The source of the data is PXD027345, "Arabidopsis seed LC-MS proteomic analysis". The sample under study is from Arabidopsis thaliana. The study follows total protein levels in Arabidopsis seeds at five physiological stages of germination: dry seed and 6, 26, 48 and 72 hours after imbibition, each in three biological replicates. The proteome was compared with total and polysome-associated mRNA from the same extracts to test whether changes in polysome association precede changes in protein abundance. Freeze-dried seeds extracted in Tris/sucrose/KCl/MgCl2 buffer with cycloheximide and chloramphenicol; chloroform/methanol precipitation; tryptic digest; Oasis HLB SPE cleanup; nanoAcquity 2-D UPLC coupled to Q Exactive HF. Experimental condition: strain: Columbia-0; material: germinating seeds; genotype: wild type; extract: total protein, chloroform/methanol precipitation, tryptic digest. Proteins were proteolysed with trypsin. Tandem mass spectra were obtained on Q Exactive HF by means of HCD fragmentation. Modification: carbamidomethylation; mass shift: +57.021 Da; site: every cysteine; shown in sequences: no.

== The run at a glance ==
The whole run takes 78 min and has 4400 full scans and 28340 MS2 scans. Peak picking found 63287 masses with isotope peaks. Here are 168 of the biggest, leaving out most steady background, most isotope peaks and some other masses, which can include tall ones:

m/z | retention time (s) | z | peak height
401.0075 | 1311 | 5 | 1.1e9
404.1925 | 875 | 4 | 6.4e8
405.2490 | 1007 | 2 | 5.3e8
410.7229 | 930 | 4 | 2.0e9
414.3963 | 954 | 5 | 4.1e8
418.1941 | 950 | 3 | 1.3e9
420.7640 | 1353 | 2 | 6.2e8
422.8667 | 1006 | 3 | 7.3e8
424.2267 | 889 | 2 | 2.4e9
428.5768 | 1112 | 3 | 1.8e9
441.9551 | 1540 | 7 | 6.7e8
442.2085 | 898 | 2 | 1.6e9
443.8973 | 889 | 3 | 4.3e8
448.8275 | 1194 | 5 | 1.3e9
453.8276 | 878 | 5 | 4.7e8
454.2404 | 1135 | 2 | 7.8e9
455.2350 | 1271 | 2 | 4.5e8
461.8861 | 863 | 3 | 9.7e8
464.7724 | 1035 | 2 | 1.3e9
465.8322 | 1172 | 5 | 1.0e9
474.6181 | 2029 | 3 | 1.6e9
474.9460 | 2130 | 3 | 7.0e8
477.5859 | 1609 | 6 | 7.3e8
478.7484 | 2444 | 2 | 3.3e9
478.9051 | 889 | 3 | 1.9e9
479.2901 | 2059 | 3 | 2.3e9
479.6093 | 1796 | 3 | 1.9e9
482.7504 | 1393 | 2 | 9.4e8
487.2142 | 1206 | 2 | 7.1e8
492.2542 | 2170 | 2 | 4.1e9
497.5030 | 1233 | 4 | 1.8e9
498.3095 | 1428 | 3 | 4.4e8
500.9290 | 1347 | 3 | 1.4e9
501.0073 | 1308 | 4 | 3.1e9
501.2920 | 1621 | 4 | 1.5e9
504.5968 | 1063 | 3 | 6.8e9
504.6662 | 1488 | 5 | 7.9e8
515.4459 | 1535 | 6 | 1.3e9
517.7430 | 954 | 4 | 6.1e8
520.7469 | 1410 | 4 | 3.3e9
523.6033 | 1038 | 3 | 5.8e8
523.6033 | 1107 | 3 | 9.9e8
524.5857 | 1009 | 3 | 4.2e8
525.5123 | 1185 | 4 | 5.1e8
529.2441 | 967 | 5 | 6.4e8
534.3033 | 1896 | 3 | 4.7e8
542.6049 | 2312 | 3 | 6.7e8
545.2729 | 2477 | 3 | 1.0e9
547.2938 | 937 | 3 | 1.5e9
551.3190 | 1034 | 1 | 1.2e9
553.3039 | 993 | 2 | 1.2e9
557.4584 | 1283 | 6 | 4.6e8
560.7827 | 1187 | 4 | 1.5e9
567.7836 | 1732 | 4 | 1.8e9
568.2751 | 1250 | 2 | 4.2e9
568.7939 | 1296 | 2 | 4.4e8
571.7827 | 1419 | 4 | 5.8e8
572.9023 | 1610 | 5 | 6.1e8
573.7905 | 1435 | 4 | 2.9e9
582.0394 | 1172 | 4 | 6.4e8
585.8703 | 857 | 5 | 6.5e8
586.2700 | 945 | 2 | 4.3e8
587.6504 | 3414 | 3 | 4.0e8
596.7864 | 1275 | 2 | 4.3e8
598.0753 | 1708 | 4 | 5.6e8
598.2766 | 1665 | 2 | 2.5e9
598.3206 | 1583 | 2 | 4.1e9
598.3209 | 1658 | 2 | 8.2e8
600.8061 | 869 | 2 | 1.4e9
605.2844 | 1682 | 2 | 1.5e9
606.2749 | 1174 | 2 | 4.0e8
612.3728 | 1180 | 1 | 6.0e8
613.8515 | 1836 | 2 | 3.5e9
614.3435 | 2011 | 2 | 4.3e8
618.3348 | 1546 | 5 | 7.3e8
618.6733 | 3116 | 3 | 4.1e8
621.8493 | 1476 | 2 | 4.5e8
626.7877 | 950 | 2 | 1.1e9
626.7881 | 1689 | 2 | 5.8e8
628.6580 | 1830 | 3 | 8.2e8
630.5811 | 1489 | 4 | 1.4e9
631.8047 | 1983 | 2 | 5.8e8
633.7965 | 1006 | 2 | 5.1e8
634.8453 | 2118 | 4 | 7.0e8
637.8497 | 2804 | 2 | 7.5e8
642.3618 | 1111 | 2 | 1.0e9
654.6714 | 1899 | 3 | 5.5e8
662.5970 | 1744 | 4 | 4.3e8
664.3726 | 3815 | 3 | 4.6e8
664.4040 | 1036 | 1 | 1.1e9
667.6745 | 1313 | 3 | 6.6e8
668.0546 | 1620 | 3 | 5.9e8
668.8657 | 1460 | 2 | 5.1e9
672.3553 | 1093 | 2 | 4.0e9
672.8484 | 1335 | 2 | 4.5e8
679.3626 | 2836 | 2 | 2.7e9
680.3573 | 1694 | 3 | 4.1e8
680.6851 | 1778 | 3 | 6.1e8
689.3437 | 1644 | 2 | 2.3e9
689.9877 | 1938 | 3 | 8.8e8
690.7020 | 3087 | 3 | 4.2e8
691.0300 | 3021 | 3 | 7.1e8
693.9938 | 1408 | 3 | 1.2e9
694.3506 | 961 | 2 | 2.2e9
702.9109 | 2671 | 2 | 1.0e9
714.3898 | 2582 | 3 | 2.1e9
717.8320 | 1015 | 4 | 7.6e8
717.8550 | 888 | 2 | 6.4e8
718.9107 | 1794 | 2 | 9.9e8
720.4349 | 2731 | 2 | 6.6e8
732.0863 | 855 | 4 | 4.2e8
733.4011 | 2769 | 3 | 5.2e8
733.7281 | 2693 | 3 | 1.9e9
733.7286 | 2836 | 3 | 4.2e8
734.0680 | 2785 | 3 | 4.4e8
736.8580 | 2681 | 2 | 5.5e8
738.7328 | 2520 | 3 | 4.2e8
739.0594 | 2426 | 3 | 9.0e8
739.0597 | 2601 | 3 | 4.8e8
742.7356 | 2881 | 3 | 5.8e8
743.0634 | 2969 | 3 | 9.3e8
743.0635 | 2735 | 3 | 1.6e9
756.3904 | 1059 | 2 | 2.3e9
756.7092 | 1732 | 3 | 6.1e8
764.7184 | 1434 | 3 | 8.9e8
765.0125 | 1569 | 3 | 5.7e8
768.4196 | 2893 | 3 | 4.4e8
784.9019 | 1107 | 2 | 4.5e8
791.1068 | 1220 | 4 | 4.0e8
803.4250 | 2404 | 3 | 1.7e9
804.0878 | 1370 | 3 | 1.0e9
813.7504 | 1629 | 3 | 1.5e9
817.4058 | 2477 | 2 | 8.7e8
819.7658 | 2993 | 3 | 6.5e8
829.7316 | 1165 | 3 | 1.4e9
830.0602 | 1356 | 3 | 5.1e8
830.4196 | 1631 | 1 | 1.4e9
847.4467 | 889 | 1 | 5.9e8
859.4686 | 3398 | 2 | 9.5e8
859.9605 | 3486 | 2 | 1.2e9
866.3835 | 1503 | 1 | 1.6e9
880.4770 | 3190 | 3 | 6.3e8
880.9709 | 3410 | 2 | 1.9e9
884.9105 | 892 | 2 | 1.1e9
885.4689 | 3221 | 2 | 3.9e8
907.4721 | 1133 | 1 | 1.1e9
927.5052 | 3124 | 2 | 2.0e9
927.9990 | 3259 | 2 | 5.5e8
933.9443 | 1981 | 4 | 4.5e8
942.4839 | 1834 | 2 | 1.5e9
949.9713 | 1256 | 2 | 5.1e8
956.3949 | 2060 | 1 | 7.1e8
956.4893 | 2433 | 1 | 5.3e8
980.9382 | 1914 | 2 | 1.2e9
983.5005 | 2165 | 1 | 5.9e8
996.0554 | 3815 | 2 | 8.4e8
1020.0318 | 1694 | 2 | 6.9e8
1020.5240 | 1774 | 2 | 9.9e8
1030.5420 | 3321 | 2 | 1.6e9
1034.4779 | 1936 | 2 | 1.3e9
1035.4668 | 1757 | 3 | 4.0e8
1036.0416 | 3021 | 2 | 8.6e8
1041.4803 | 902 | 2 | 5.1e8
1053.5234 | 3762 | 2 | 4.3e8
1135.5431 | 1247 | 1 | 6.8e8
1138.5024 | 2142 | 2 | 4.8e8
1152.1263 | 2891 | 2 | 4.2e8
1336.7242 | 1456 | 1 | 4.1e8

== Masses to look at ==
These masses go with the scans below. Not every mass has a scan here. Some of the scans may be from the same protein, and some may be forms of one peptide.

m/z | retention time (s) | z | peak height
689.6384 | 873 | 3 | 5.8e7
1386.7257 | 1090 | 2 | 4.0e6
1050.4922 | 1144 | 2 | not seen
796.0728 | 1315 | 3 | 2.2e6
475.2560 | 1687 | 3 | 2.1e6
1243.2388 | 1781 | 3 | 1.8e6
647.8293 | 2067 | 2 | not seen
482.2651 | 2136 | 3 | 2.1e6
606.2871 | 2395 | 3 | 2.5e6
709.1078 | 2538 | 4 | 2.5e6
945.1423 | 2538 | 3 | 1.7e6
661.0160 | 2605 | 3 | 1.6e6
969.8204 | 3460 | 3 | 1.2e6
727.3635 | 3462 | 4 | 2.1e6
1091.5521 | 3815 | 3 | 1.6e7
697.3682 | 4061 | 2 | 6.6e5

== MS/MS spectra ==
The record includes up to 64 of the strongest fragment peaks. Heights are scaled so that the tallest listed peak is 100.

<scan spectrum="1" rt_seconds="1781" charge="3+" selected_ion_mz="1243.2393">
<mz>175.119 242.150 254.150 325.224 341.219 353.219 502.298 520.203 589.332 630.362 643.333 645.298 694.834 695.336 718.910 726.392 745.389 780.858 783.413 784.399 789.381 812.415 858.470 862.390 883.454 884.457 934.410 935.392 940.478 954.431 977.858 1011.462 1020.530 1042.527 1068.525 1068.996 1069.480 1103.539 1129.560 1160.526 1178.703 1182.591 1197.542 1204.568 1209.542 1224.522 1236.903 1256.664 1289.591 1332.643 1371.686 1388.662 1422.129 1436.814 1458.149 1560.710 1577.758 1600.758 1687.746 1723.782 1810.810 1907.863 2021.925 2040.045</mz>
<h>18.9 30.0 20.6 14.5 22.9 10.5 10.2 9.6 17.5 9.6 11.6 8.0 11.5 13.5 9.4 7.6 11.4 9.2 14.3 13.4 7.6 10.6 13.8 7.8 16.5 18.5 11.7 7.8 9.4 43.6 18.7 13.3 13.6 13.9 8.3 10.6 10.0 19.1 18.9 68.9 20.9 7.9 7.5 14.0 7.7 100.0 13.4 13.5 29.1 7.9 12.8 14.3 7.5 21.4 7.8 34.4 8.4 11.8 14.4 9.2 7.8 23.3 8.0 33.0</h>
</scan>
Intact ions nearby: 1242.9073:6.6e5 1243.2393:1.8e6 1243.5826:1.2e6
Hits: {"VPGVTQTEAGYTQ(deam)GTVDNPSYGDVCSGTTGHSEVVR with an M+1 precursor": 0.90}
From: Peptide methionine sulfoxide reductase A3 (MSRA3, Q9LY14)
Peak assignments: y22-17^2 = 1160.526, y18^2 = 954.431, y15 = 1560.710, y12 = 1289.591, y18 = 1907.863, b3 = 254.150, b11 = 1103.539, y11 = 1129.560, y1 = 175.119, y8 = 884.457, y5 = 589.332, b9 = 883.454, a4 = 325.224, y32^2 = 1687.746, y7 = 783.413, y13 = 1388.662, y10 = 1042.527, y13^2 iso1 = 695.336, parent-18^3 = 1236.903, y19^2 = 1011.462, y13^2 = 694.834, b8 = 812.415, b4 = 353.219, y4 = 502.298, internal-PSYGD = 520.203, b10 = 940.478, y15^2 = 780.858, y16 = 1723.782, y12^2 = 645.298, y19 = 2021.925, y28^2 = 1458.149, y17 = 1810.810, y16^2 = 862.390, y6 = 726.392, y23^2 = 1197.542

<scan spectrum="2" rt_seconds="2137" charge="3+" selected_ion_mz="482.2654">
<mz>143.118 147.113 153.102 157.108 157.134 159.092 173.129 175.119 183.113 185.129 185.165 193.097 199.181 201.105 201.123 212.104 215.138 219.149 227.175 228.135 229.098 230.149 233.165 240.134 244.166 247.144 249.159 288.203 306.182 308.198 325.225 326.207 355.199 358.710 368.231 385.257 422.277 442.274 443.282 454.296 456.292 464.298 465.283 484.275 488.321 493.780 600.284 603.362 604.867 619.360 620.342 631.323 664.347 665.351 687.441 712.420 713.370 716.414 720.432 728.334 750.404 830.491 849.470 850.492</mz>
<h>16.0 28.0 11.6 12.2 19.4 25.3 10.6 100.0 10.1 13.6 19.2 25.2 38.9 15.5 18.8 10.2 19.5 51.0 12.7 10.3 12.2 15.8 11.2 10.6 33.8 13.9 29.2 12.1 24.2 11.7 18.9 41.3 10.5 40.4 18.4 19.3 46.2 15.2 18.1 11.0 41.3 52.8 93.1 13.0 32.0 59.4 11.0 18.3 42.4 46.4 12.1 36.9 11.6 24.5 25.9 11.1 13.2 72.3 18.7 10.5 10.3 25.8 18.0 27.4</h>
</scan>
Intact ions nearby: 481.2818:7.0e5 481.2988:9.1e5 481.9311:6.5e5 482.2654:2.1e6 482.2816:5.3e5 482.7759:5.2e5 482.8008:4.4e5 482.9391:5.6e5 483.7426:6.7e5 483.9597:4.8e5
Hits: unknown

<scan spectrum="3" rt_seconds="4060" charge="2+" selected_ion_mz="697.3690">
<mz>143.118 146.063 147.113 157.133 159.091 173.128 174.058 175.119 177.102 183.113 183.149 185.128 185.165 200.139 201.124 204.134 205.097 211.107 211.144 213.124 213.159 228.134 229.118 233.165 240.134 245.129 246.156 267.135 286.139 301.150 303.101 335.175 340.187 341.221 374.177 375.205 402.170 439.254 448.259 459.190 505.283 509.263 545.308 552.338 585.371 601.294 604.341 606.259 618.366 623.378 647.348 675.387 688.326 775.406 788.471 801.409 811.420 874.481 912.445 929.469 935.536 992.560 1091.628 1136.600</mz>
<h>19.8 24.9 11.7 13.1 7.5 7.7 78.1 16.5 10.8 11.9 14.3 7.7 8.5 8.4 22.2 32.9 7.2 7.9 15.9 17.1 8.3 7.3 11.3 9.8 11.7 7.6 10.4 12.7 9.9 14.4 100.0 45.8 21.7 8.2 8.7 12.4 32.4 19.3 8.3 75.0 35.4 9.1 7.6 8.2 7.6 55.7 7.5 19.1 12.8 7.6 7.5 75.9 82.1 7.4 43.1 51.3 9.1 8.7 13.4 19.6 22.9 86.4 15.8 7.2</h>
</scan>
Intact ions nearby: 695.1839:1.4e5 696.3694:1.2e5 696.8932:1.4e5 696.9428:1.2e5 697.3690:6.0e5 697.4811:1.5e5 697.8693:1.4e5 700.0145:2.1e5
Hits: {"(ac)-MEVGFLGLGIMGK": 0.99}
From: Glyoxylate/succinic semialdehyde reductase 1 (GLYR1, Q9LSV0)
Peak assignments: b2 = 303.101, y10 = 992.560, b1 = 174.058, y7 = 675.387, b4 = 459.190, y3 = 335.175, y8 = 788.471, y5 = 505.283, y2 = 204.134, b3 = 402.170, a1 = 146.063, y9 = 935.536, internal-EV-28 = 201.124, b5 = 606.259, y11 = 1091.628, y6 = 618.366, internal-GFLG = 375.205, y1 = 147.113, internal-EV = 229.118, internal-GF-28 = 177.102, internal-EVG = 286.139, a3 = 374.177, y4 = 448.259, internal-LGLG = 341.221, internal-EV-18 = 211.107, internal-GLG = 228.134, internal-GF = 205.097

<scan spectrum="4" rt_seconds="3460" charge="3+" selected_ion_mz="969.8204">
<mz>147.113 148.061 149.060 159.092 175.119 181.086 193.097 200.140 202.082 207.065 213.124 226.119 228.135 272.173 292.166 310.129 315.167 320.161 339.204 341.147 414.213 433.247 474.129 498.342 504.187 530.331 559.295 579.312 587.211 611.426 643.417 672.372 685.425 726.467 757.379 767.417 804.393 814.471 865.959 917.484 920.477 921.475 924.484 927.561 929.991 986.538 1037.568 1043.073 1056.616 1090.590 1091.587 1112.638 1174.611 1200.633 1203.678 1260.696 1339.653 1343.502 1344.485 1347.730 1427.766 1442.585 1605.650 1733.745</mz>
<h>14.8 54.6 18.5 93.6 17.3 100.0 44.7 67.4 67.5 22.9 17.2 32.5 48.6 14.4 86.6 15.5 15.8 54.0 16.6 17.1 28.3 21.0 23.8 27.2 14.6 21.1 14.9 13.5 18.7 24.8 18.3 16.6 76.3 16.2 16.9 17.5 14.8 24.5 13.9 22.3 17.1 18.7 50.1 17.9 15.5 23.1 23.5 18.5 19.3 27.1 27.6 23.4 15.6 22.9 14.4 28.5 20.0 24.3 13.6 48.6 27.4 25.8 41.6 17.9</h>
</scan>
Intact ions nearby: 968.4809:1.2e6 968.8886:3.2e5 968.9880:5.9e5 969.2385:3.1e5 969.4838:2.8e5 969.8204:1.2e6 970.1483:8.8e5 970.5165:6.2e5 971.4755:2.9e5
Hits: {"FGGSDNDELLQSFTSLFKDEYKIPR with an M+1 precursor": 0.85, "other": 0.15}
From: Fatty-acid-binding protein 1 (FAP1, Q9M1X2)
Peak assignments: y16^2 = 986.538, y15-17^2 = 921.475, y17^2 = 1043.073, y1 = 175.119, y7 = 920.477, y15^2 = 929.991, y2 = 272.173, y14^2 = 865.959

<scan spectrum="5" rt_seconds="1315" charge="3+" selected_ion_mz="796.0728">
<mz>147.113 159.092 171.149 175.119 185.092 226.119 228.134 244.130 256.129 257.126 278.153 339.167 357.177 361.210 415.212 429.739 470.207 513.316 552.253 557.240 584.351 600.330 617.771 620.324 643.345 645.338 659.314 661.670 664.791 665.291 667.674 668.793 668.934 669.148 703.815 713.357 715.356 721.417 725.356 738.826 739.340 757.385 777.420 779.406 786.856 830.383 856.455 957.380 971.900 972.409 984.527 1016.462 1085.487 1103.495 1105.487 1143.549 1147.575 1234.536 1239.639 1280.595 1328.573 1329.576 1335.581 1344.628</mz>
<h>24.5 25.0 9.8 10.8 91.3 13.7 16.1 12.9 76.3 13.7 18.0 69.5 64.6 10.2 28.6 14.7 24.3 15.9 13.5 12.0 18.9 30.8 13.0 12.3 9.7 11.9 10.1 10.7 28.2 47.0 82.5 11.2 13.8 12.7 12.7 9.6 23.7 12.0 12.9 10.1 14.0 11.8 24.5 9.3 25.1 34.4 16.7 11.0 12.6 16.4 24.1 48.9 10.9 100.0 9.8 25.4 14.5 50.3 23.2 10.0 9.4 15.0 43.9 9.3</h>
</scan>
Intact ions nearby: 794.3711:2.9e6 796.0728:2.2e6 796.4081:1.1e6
Hits: {"RELQETVQYPVEHPEKFEK": 0.90}
From: Cell division control protein 48 homolog A (CDC48A, P54609) (or a close relative)
Peak assignments: y1 = 147.113, y6 = 777.420, y10 = 1239.639, b7 = 856.455, b9 = 1147.575, y10^2 = 620.324, b6 = 757.385

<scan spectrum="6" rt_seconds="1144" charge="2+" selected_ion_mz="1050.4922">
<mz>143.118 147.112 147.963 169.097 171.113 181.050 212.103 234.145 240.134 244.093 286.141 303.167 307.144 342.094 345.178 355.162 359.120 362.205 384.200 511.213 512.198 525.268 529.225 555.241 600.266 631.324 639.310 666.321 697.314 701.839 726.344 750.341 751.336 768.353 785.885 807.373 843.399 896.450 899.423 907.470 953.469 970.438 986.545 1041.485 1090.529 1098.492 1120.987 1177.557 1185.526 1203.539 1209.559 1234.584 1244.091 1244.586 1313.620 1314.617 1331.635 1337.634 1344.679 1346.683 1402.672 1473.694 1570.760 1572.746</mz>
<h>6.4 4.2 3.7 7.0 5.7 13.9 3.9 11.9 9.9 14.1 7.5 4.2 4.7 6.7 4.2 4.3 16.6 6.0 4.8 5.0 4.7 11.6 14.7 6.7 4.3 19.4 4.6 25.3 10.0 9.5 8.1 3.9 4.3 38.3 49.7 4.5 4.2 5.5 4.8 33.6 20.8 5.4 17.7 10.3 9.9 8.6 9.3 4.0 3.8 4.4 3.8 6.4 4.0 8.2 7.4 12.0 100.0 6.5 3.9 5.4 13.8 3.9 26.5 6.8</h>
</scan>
Hits: unknown

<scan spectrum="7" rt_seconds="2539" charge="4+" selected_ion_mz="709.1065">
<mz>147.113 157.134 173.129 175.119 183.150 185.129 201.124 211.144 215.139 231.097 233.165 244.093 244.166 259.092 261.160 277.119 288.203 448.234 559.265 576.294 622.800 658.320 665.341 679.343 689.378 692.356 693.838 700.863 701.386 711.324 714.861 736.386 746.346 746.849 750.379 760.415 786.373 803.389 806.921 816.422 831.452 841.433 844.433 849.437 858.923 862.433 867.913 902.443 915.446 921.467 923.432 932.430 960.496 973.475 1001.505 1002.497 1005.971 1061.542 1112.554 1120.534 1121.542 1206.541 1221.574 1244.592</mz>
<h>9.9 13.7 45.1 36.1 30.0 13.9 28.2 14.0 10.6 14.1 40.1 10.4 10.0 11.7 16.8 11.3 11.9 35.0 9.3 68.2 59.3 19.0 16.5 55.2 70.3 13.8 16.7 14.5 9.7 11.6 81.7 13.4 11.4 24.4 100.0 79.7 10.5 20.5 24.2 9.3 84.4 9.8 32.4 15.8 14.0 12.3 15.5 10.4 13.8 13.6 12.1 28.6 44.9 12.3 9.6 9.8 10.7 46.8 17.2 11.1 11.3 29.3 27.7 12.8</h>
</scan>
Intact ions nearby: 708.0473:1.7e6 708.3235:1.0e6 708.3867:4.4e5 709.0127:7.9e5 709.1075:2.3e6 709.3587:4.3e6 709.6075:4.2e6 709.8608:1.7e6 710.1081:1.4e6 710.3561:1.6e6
Hits: {"ISKDTHGYVGADLAALCTEAALQCIR": 0.99}
From: Cell division control protein 48 homolog A (CDC48A, P54609) (or a close relative)
Peak assignments: b15^2 = 750.379, y7 = 831.452, b14^2 = 714.861, y6 = 760.415, y5 = 689.378, y4 = 576.294, b12^2 = 622.800, b13^2 = 679.343, y9 = 1061.542, a2 = 173.129, y8 = 960.496, y1 = 175.119, y3 = 448.234, b2 = 201.124, y10 = 1221.574, b16^2 = 806.921, internal-TE = 231.097, internal-LA = 185.129, internal-LA-28 = 157.134, b12 = 1244.592, y2 = 288.203, b8 = 902.443, internal-GAD = 244.093, b9 = 1001.505, y4-17 = 559.265

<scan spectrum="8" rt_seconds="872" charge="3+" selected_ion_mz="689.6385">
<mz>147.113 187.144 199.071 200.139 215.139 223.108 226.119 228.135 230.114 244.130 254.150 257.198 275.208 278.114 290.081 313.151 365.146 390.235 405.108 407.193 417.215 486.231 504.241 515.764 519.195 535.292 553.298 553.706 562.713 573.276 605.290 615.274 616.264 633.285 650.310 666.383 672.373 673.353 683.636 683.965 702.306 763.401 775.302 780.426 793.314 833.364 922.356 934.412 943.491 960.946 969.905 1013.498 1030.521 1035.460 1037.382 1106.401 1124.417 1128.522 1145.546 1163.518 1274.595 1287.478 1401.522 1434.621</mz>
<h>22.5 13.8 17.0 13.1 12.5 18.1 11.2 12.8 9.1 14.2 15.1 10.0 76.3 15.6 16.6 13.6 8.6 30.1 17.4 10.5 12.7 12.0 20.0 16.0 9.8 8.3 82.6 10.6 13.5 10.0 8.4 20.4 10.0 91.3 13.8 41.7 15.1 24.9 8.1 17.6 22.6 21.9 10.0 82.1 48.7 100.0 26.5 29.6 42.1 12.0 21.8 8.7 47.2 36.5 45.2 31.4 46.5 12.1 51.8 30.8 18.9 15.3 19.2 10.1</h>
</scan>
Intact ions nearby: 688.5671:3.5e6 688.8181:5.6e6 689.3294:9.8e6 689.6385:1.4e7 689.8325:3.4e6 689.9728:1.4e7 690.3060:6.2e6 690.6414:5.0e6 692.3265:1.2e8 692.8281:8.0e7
Hits: {"KNTCGECGERAVSNEAER": 0.30, "other": 0.70}
Peak assignments: y17^2 = 969.905, y4 = 504.241, parent-17^3 = 683.965, y4-18 = 486.231, b2-17 = 226.119, y9-18 = 1013.498, parent-18^3 = 683.636

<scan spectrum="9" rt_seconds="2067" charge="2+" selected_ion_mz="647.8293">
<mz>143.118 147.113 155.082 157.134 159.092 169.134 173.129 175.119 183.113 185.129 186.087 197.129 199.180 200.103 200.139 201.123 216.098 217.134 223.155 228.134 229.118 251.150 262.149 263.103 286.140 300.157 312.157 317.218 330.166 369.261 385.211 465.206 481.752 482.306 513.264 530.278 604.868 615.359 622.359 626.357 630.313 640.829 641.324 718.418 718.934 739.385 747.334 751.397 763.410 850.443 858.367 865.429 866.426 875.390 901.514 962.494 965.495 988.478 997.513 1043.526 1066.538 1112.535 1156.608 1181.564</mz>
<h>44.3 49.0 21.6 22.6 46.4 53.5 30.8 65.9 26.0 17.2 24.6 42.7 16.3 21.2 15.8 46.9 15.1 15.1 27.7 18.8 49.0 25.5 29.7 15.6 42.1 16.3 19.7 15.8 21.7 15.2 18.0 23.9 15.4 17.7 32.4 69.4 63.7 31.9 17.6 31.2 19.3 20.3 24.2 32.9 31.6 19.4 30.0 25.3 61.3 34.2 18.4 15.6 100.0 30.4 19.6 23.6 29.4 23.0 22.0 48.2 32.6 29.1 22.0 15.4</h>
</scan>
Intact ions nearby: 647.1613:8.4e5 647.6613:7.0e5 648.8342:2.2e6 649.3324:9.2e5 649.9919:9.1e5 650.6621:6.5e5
Hits: {"LDTVDEASGFLK": 0.99}
From: Protein disulfide isomerase-like 1-6 (PDIL1-6, Q66GQ3)
Peak assignments: y8 = 866.426, b2 = 229.118, y1 = 147.113, a2 = 201.123, y10 = 1066.538, y9 = 965.495, y7 = 751.397, b3 = 330.166, b3-18 = 312.157, y6 = 622.359, y11 = 1181.564, internal-ASG = 216.098

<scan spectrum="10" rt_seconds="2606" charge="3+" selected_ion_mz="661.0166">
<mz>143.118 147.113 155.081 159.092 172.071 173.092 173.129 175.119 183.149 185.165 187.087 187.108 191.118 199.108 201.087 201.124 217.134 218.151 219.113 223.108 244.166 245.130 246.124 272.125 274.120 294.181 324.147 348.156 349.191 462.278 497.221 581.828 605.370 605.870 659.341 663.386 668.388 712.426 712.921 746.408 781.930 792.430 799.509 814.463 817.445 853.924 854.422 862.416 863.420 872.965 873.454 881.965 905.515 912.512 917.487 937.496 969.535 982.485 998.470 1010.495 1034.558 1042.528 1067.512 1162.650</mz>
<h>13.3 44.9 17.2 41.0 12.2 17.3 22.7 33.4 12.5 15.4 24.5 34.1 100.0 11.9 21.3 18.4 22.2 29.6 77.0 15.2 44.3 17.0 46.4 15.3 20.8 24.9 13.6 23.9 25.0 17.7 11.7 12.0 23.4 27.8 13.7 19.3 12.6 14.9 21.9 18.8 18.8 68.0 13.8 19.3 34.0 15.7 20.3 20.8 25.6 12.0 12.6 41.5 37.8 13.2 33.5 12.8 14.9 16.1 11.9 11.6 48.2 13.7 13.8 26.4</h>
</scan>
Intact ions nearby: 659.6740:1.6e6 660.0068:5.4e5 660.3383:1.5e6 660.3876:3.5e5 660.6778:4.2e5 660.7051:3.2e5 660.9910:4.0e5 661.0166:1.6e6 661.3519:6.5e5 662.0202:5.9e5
Hits: {"FAEAATDLKEIGSSVLMAK": 0.99}
From: Protein disulfide isomerase-like 1-6 (PDIL1-6, Q66GQ3)
Peak assignments: a2 = 191.118, b2 = 219.113, y8 = 792.430, y10 = 1034.558, y1 = 147.113, y17^2 = 881.965, y9 = 905.515, internal-SV = 187.108, y16^2 = 817.445, y18^2 = 917.487, y2 = 218.151, y11 = 1162.650, y3 = 349.191, b3 = 348.156, internal-AE = 201.087, y14^2 = 746.408, y15^2 = 781.930, y2-17 = 201.124, y4 = 462.278, internal-AT = 173.092, internal-AT-18 = 155.081, internal-AEA = 272.125, y17-18^2 = 872.965, y11^2 = 581.828

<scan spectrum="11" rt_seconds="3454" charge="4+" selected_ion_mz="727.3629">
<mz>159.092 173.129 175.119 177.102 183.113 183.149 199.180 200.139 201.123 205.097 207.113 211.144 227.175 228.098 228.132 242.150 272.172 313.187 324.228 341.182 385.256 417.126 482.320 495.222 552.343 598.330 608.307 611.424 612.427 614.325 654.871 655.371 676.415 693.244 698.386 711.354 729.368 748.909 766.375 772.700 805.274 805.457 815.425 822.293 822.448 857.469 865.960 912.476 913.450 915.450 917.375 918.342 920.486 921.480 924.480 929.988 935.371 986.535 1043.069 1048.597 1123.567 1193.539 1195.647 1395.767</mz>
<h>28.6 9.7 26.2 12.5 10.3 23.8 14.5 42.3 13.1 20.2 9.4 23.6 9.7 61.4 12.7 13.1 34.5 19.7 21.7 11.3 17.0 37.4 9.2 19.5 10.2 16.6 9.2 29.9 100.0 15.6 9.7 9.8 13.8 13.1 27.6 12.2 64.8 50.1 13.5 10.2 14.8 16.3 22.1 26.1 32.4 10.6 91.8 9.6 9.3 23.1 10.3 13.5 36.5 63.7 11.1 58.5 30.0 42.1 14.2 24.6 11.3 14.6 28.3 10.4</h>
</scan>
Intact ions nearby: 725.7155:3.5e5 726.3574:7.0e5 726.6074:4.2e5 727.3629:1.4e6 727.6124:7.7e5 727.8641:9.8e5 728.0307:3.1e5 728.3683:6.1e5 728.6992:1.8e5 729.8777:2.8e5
Hits: {"FGGSDNDELLQSFTSLFKDEYKIPR": 0.99}
From: Fatty-acid-binding protein 1 (FAP1, Q9M1X2)
Peak assignments: y14^2 = 865.960, y15-17^2 = 921.480, y15^2 = 929.988, y12^2 = 748.909, y16^2 = 986.535, y7 = 920.486, y2 = 272.172, y13^2 = 822.448, b9 = 935.371, y9 = 1195.647, y11^2 = 698.386, y1 = 175.119, b8 = 822.293, internal-IP-28 = 183.149, internal-IP = 211.144, b2 = 205.097, y3 = 385.256, y9^2 = 598.330, y6 = 805.457, internal-LL-28 = 199.180, y17^2 = 1043.069, y5 = 676.415, b9-17 = 918.342, b7 = 693.244, internal-SL = 201.123, internal-LQ = 242.150, a2 = 177.102, y11 = 1395.767, internal-SL-18 = 183.113, y10^2 iso1 = 655.371, y10^2 = 654.871, internal-SL-28 = 173.129, internal-LL = 227.175

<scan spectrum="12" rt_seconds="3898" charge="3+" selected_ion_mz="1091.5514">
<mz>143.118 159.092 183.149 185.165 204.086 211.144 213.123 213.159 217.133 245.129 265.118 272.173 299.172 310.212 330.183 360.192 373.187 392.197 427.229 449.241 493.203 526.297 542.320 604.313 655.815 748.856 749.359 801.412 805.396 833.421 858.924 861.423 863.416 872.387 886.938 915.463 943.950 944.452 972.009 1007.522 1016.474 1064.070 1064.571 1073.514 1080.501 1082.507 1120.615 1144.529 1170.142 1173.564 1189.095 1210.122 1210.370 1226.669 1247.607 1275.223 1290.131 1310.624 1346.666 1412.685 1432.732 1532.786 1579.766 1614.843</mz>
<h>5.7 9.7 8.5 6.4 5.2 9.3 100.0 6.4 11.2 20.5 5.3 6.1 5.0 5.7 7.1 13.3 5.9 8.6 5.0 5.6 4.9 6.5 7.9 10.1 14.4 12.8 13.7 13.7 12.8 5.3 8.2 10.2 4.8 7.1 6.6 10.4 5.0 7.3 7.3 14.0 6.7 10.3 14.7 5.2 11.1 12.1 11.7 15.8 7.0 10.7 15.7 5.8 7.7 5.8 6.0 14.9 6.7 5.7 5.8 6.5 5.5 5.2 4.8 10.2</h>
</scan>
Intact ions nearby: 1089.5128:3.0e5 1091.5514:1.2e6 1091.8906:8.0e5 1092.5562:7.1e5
Hits: {"YTIAMLSDPCAALSVVFDKGGVLEQICEGK with an M+1 precursor": 0.90}
From: Glyoxylate/succinic semialdehyde reductase 1 (GLYR1, Q9LSV0)
Peak assignments: y22^2 = 1189.095, b3-18 = 360.192, y24^2 = 1290.131, y25^2 = 1346.666, b4 = 449.241, y13 = 1432.732, b2 = 265.118, y4 = 493.203, y14 = 1579.766

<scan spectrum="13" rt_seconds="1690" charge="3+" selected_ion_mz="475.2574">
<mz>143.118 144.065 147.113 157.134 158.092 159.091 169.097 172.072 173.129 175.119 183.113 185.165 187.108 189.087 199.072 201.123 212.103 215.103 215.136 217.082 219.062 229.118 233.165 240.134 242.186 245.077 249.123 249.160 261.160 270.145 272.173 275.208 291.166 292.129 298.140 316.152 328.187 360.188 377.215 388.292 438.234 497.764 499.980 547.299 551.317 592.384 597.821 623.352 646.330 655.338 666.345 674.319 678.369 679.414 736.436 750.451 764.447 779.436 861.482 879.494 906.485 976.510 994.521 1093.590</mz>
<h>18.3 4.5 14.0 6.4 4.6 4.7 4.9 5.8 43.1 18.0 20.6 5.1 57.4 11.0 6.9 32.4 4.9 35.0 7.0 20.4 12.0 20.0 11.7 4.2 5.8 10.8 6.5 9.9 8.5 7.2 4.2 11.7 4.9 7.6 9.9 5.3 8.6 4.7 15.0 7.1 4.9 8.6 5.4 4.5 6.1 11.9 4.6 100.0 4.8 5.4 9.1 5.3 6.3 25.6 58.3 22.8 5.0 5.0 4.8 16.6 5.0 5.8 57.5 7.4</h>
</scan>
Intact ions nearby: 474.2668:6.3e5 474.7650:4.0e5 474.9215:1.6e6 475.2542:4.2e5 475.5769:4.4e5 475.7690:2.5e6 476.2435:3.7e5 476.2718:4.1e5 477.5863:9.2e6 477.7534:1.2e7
Hits: {"LDTVDEASGFLKK with an M+1 precursor": 0.99}
From: Protein disulfide isomerase-like 1-6 (PDIL1-6, Q66GQ3)
Peak assignments: y9 = 994.521, a2 = 201.123, y6 = 679.414, y7 = 750.451, b2 = 229.118, y8 = 879.494, y1 = 147.113, y5 = 592.384, y2 = 275.208, internal-DTV-18 = 298.140, y9^2 = 497.764, internal-SGF = 292.129, y10 = 1093.590, y3 = 388.292, y9-18 = 976.510, y12^2 = 655.338, internal-DTV = 316.152, y8-18 = 861.482, y12-18^2 = 646.330, y11^2 = 597.821, y10^2 = 547.299

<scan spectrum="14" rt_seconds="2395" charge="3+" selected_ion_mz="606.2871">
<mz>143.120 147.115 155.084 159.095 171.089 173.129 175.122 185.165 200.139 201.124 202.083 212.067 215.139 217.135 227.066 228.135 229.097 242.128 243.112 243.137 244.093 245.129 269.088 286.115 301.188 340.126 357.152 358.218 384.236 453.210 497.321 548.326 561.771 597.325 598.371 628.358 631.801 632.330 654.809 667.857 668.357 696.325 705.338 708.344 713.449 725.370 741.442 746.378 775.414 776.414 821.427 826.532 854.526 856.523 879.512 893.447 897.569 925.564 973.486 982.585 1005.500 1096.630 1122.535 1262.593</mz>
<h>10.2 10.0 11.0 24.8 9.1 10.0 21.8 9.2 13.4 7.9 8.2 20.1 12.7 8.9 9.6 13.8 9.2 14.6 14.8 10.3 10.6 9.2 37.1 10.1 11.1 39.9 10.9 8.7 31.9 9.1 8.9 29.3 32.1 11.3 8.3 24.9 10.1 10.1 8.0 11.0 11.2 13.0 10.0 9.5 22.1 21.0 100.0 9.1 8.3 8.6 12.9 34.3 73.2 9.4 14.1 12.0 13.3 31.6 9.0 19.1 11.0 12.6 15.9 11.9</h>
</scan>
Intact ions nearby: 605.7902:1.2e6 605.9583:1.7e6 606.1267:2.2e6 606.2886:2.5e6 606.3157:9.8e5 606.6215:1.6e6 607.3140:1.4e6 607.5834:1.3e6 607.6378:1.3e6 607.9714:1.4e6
Hits: {"GVERHEIWDWTFQN": 0.90}
From: Lectin-like protein At1g53070 (At1g53070, Q9LNN2)
Peak assignments: b9^2 = 561.771, W immonium = 159.095, b9 = 1122.535, b11-18^2 = 696.325, b7 = 821.427, y2-17 = 244.093, b11^2 = 705.338, b6 = 708.344, b10^2 = 654.809

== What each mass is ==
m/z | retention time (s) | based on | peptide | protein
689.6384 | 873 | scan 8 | KNTCGECGERAVSNEAER (only a guess) | -
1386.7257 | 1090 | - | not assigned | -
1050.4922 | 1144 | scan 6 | not assigned | -
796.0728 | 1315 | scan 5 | RELQETVQYPVEHPEKFEK | CDC48A (or a close relative)
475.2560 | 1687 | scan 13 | LDTVDEASGFLKK with an M+1 precursor | PDIL1-6
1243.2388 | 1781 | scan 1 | VPGVTQTEAGYTQ(deam)GTVDNPSYGDVCSGTTGHSEVVR with an M+1 precursor | MSRA3
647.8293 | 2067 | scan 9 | LDTVDEASGFLK | PDIL1-6
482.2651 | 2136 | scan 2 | not assigned | -
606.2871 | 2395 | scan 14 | GVERHEIWDWTFQN | At1g53070
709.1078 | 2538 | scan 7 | ISKDTHGYVGADLAALCTEAALQCIR | CDC48A (or a close relative)
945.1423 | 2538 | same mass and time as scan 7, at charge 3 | ISKDTHGYVGADLAALCTEAALQCIR | CDC48A (or a close relative)
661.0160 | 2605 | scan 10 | FAEAATDLKEIGSSVLMAK | PDIL1-6
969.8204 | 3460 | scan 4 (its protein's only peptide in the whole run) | FGGSDNDELLQSFTSLFKDEYKIPR with an M+1 precursor | FAP1 (rests on one peptide)
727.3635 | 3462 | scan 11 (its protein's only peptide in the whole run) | FGGSDNDELLQSFTSLFKDEYKIPR | FAP1 (rests on one peptide)
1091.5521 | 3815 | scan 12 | YTIAMLSDPCAALSVVFDKGGVLEQICEGK with an M+1 precursor | GLYR1
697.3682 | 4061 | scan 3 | (ac)-MEVGFLGLGIMGK | GLYR1

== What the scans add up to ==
- Scans 3 and 12: 2 peptides of Glyoxylate/succinic semialdehyde reductase 1 (GLYR1, Q9LSV0). These scans cover residues 1-13 and 59-88 of its 289 residues.
- Scans 5 and 7: 2 peptides of Cell division control protein 48 homolog A (CDC48A, P54609). These scans cover residues 402-427 and 490-508 of its 809 residues. Each could also come from a close relative.
- Scans 9, 10 and 13: 3 peptides of Protein disulfide isomerase-like 1-6 (PDIL1-6, Q66GQ3). These scans cover residues 114-132 and 188-200 of its 534 residues.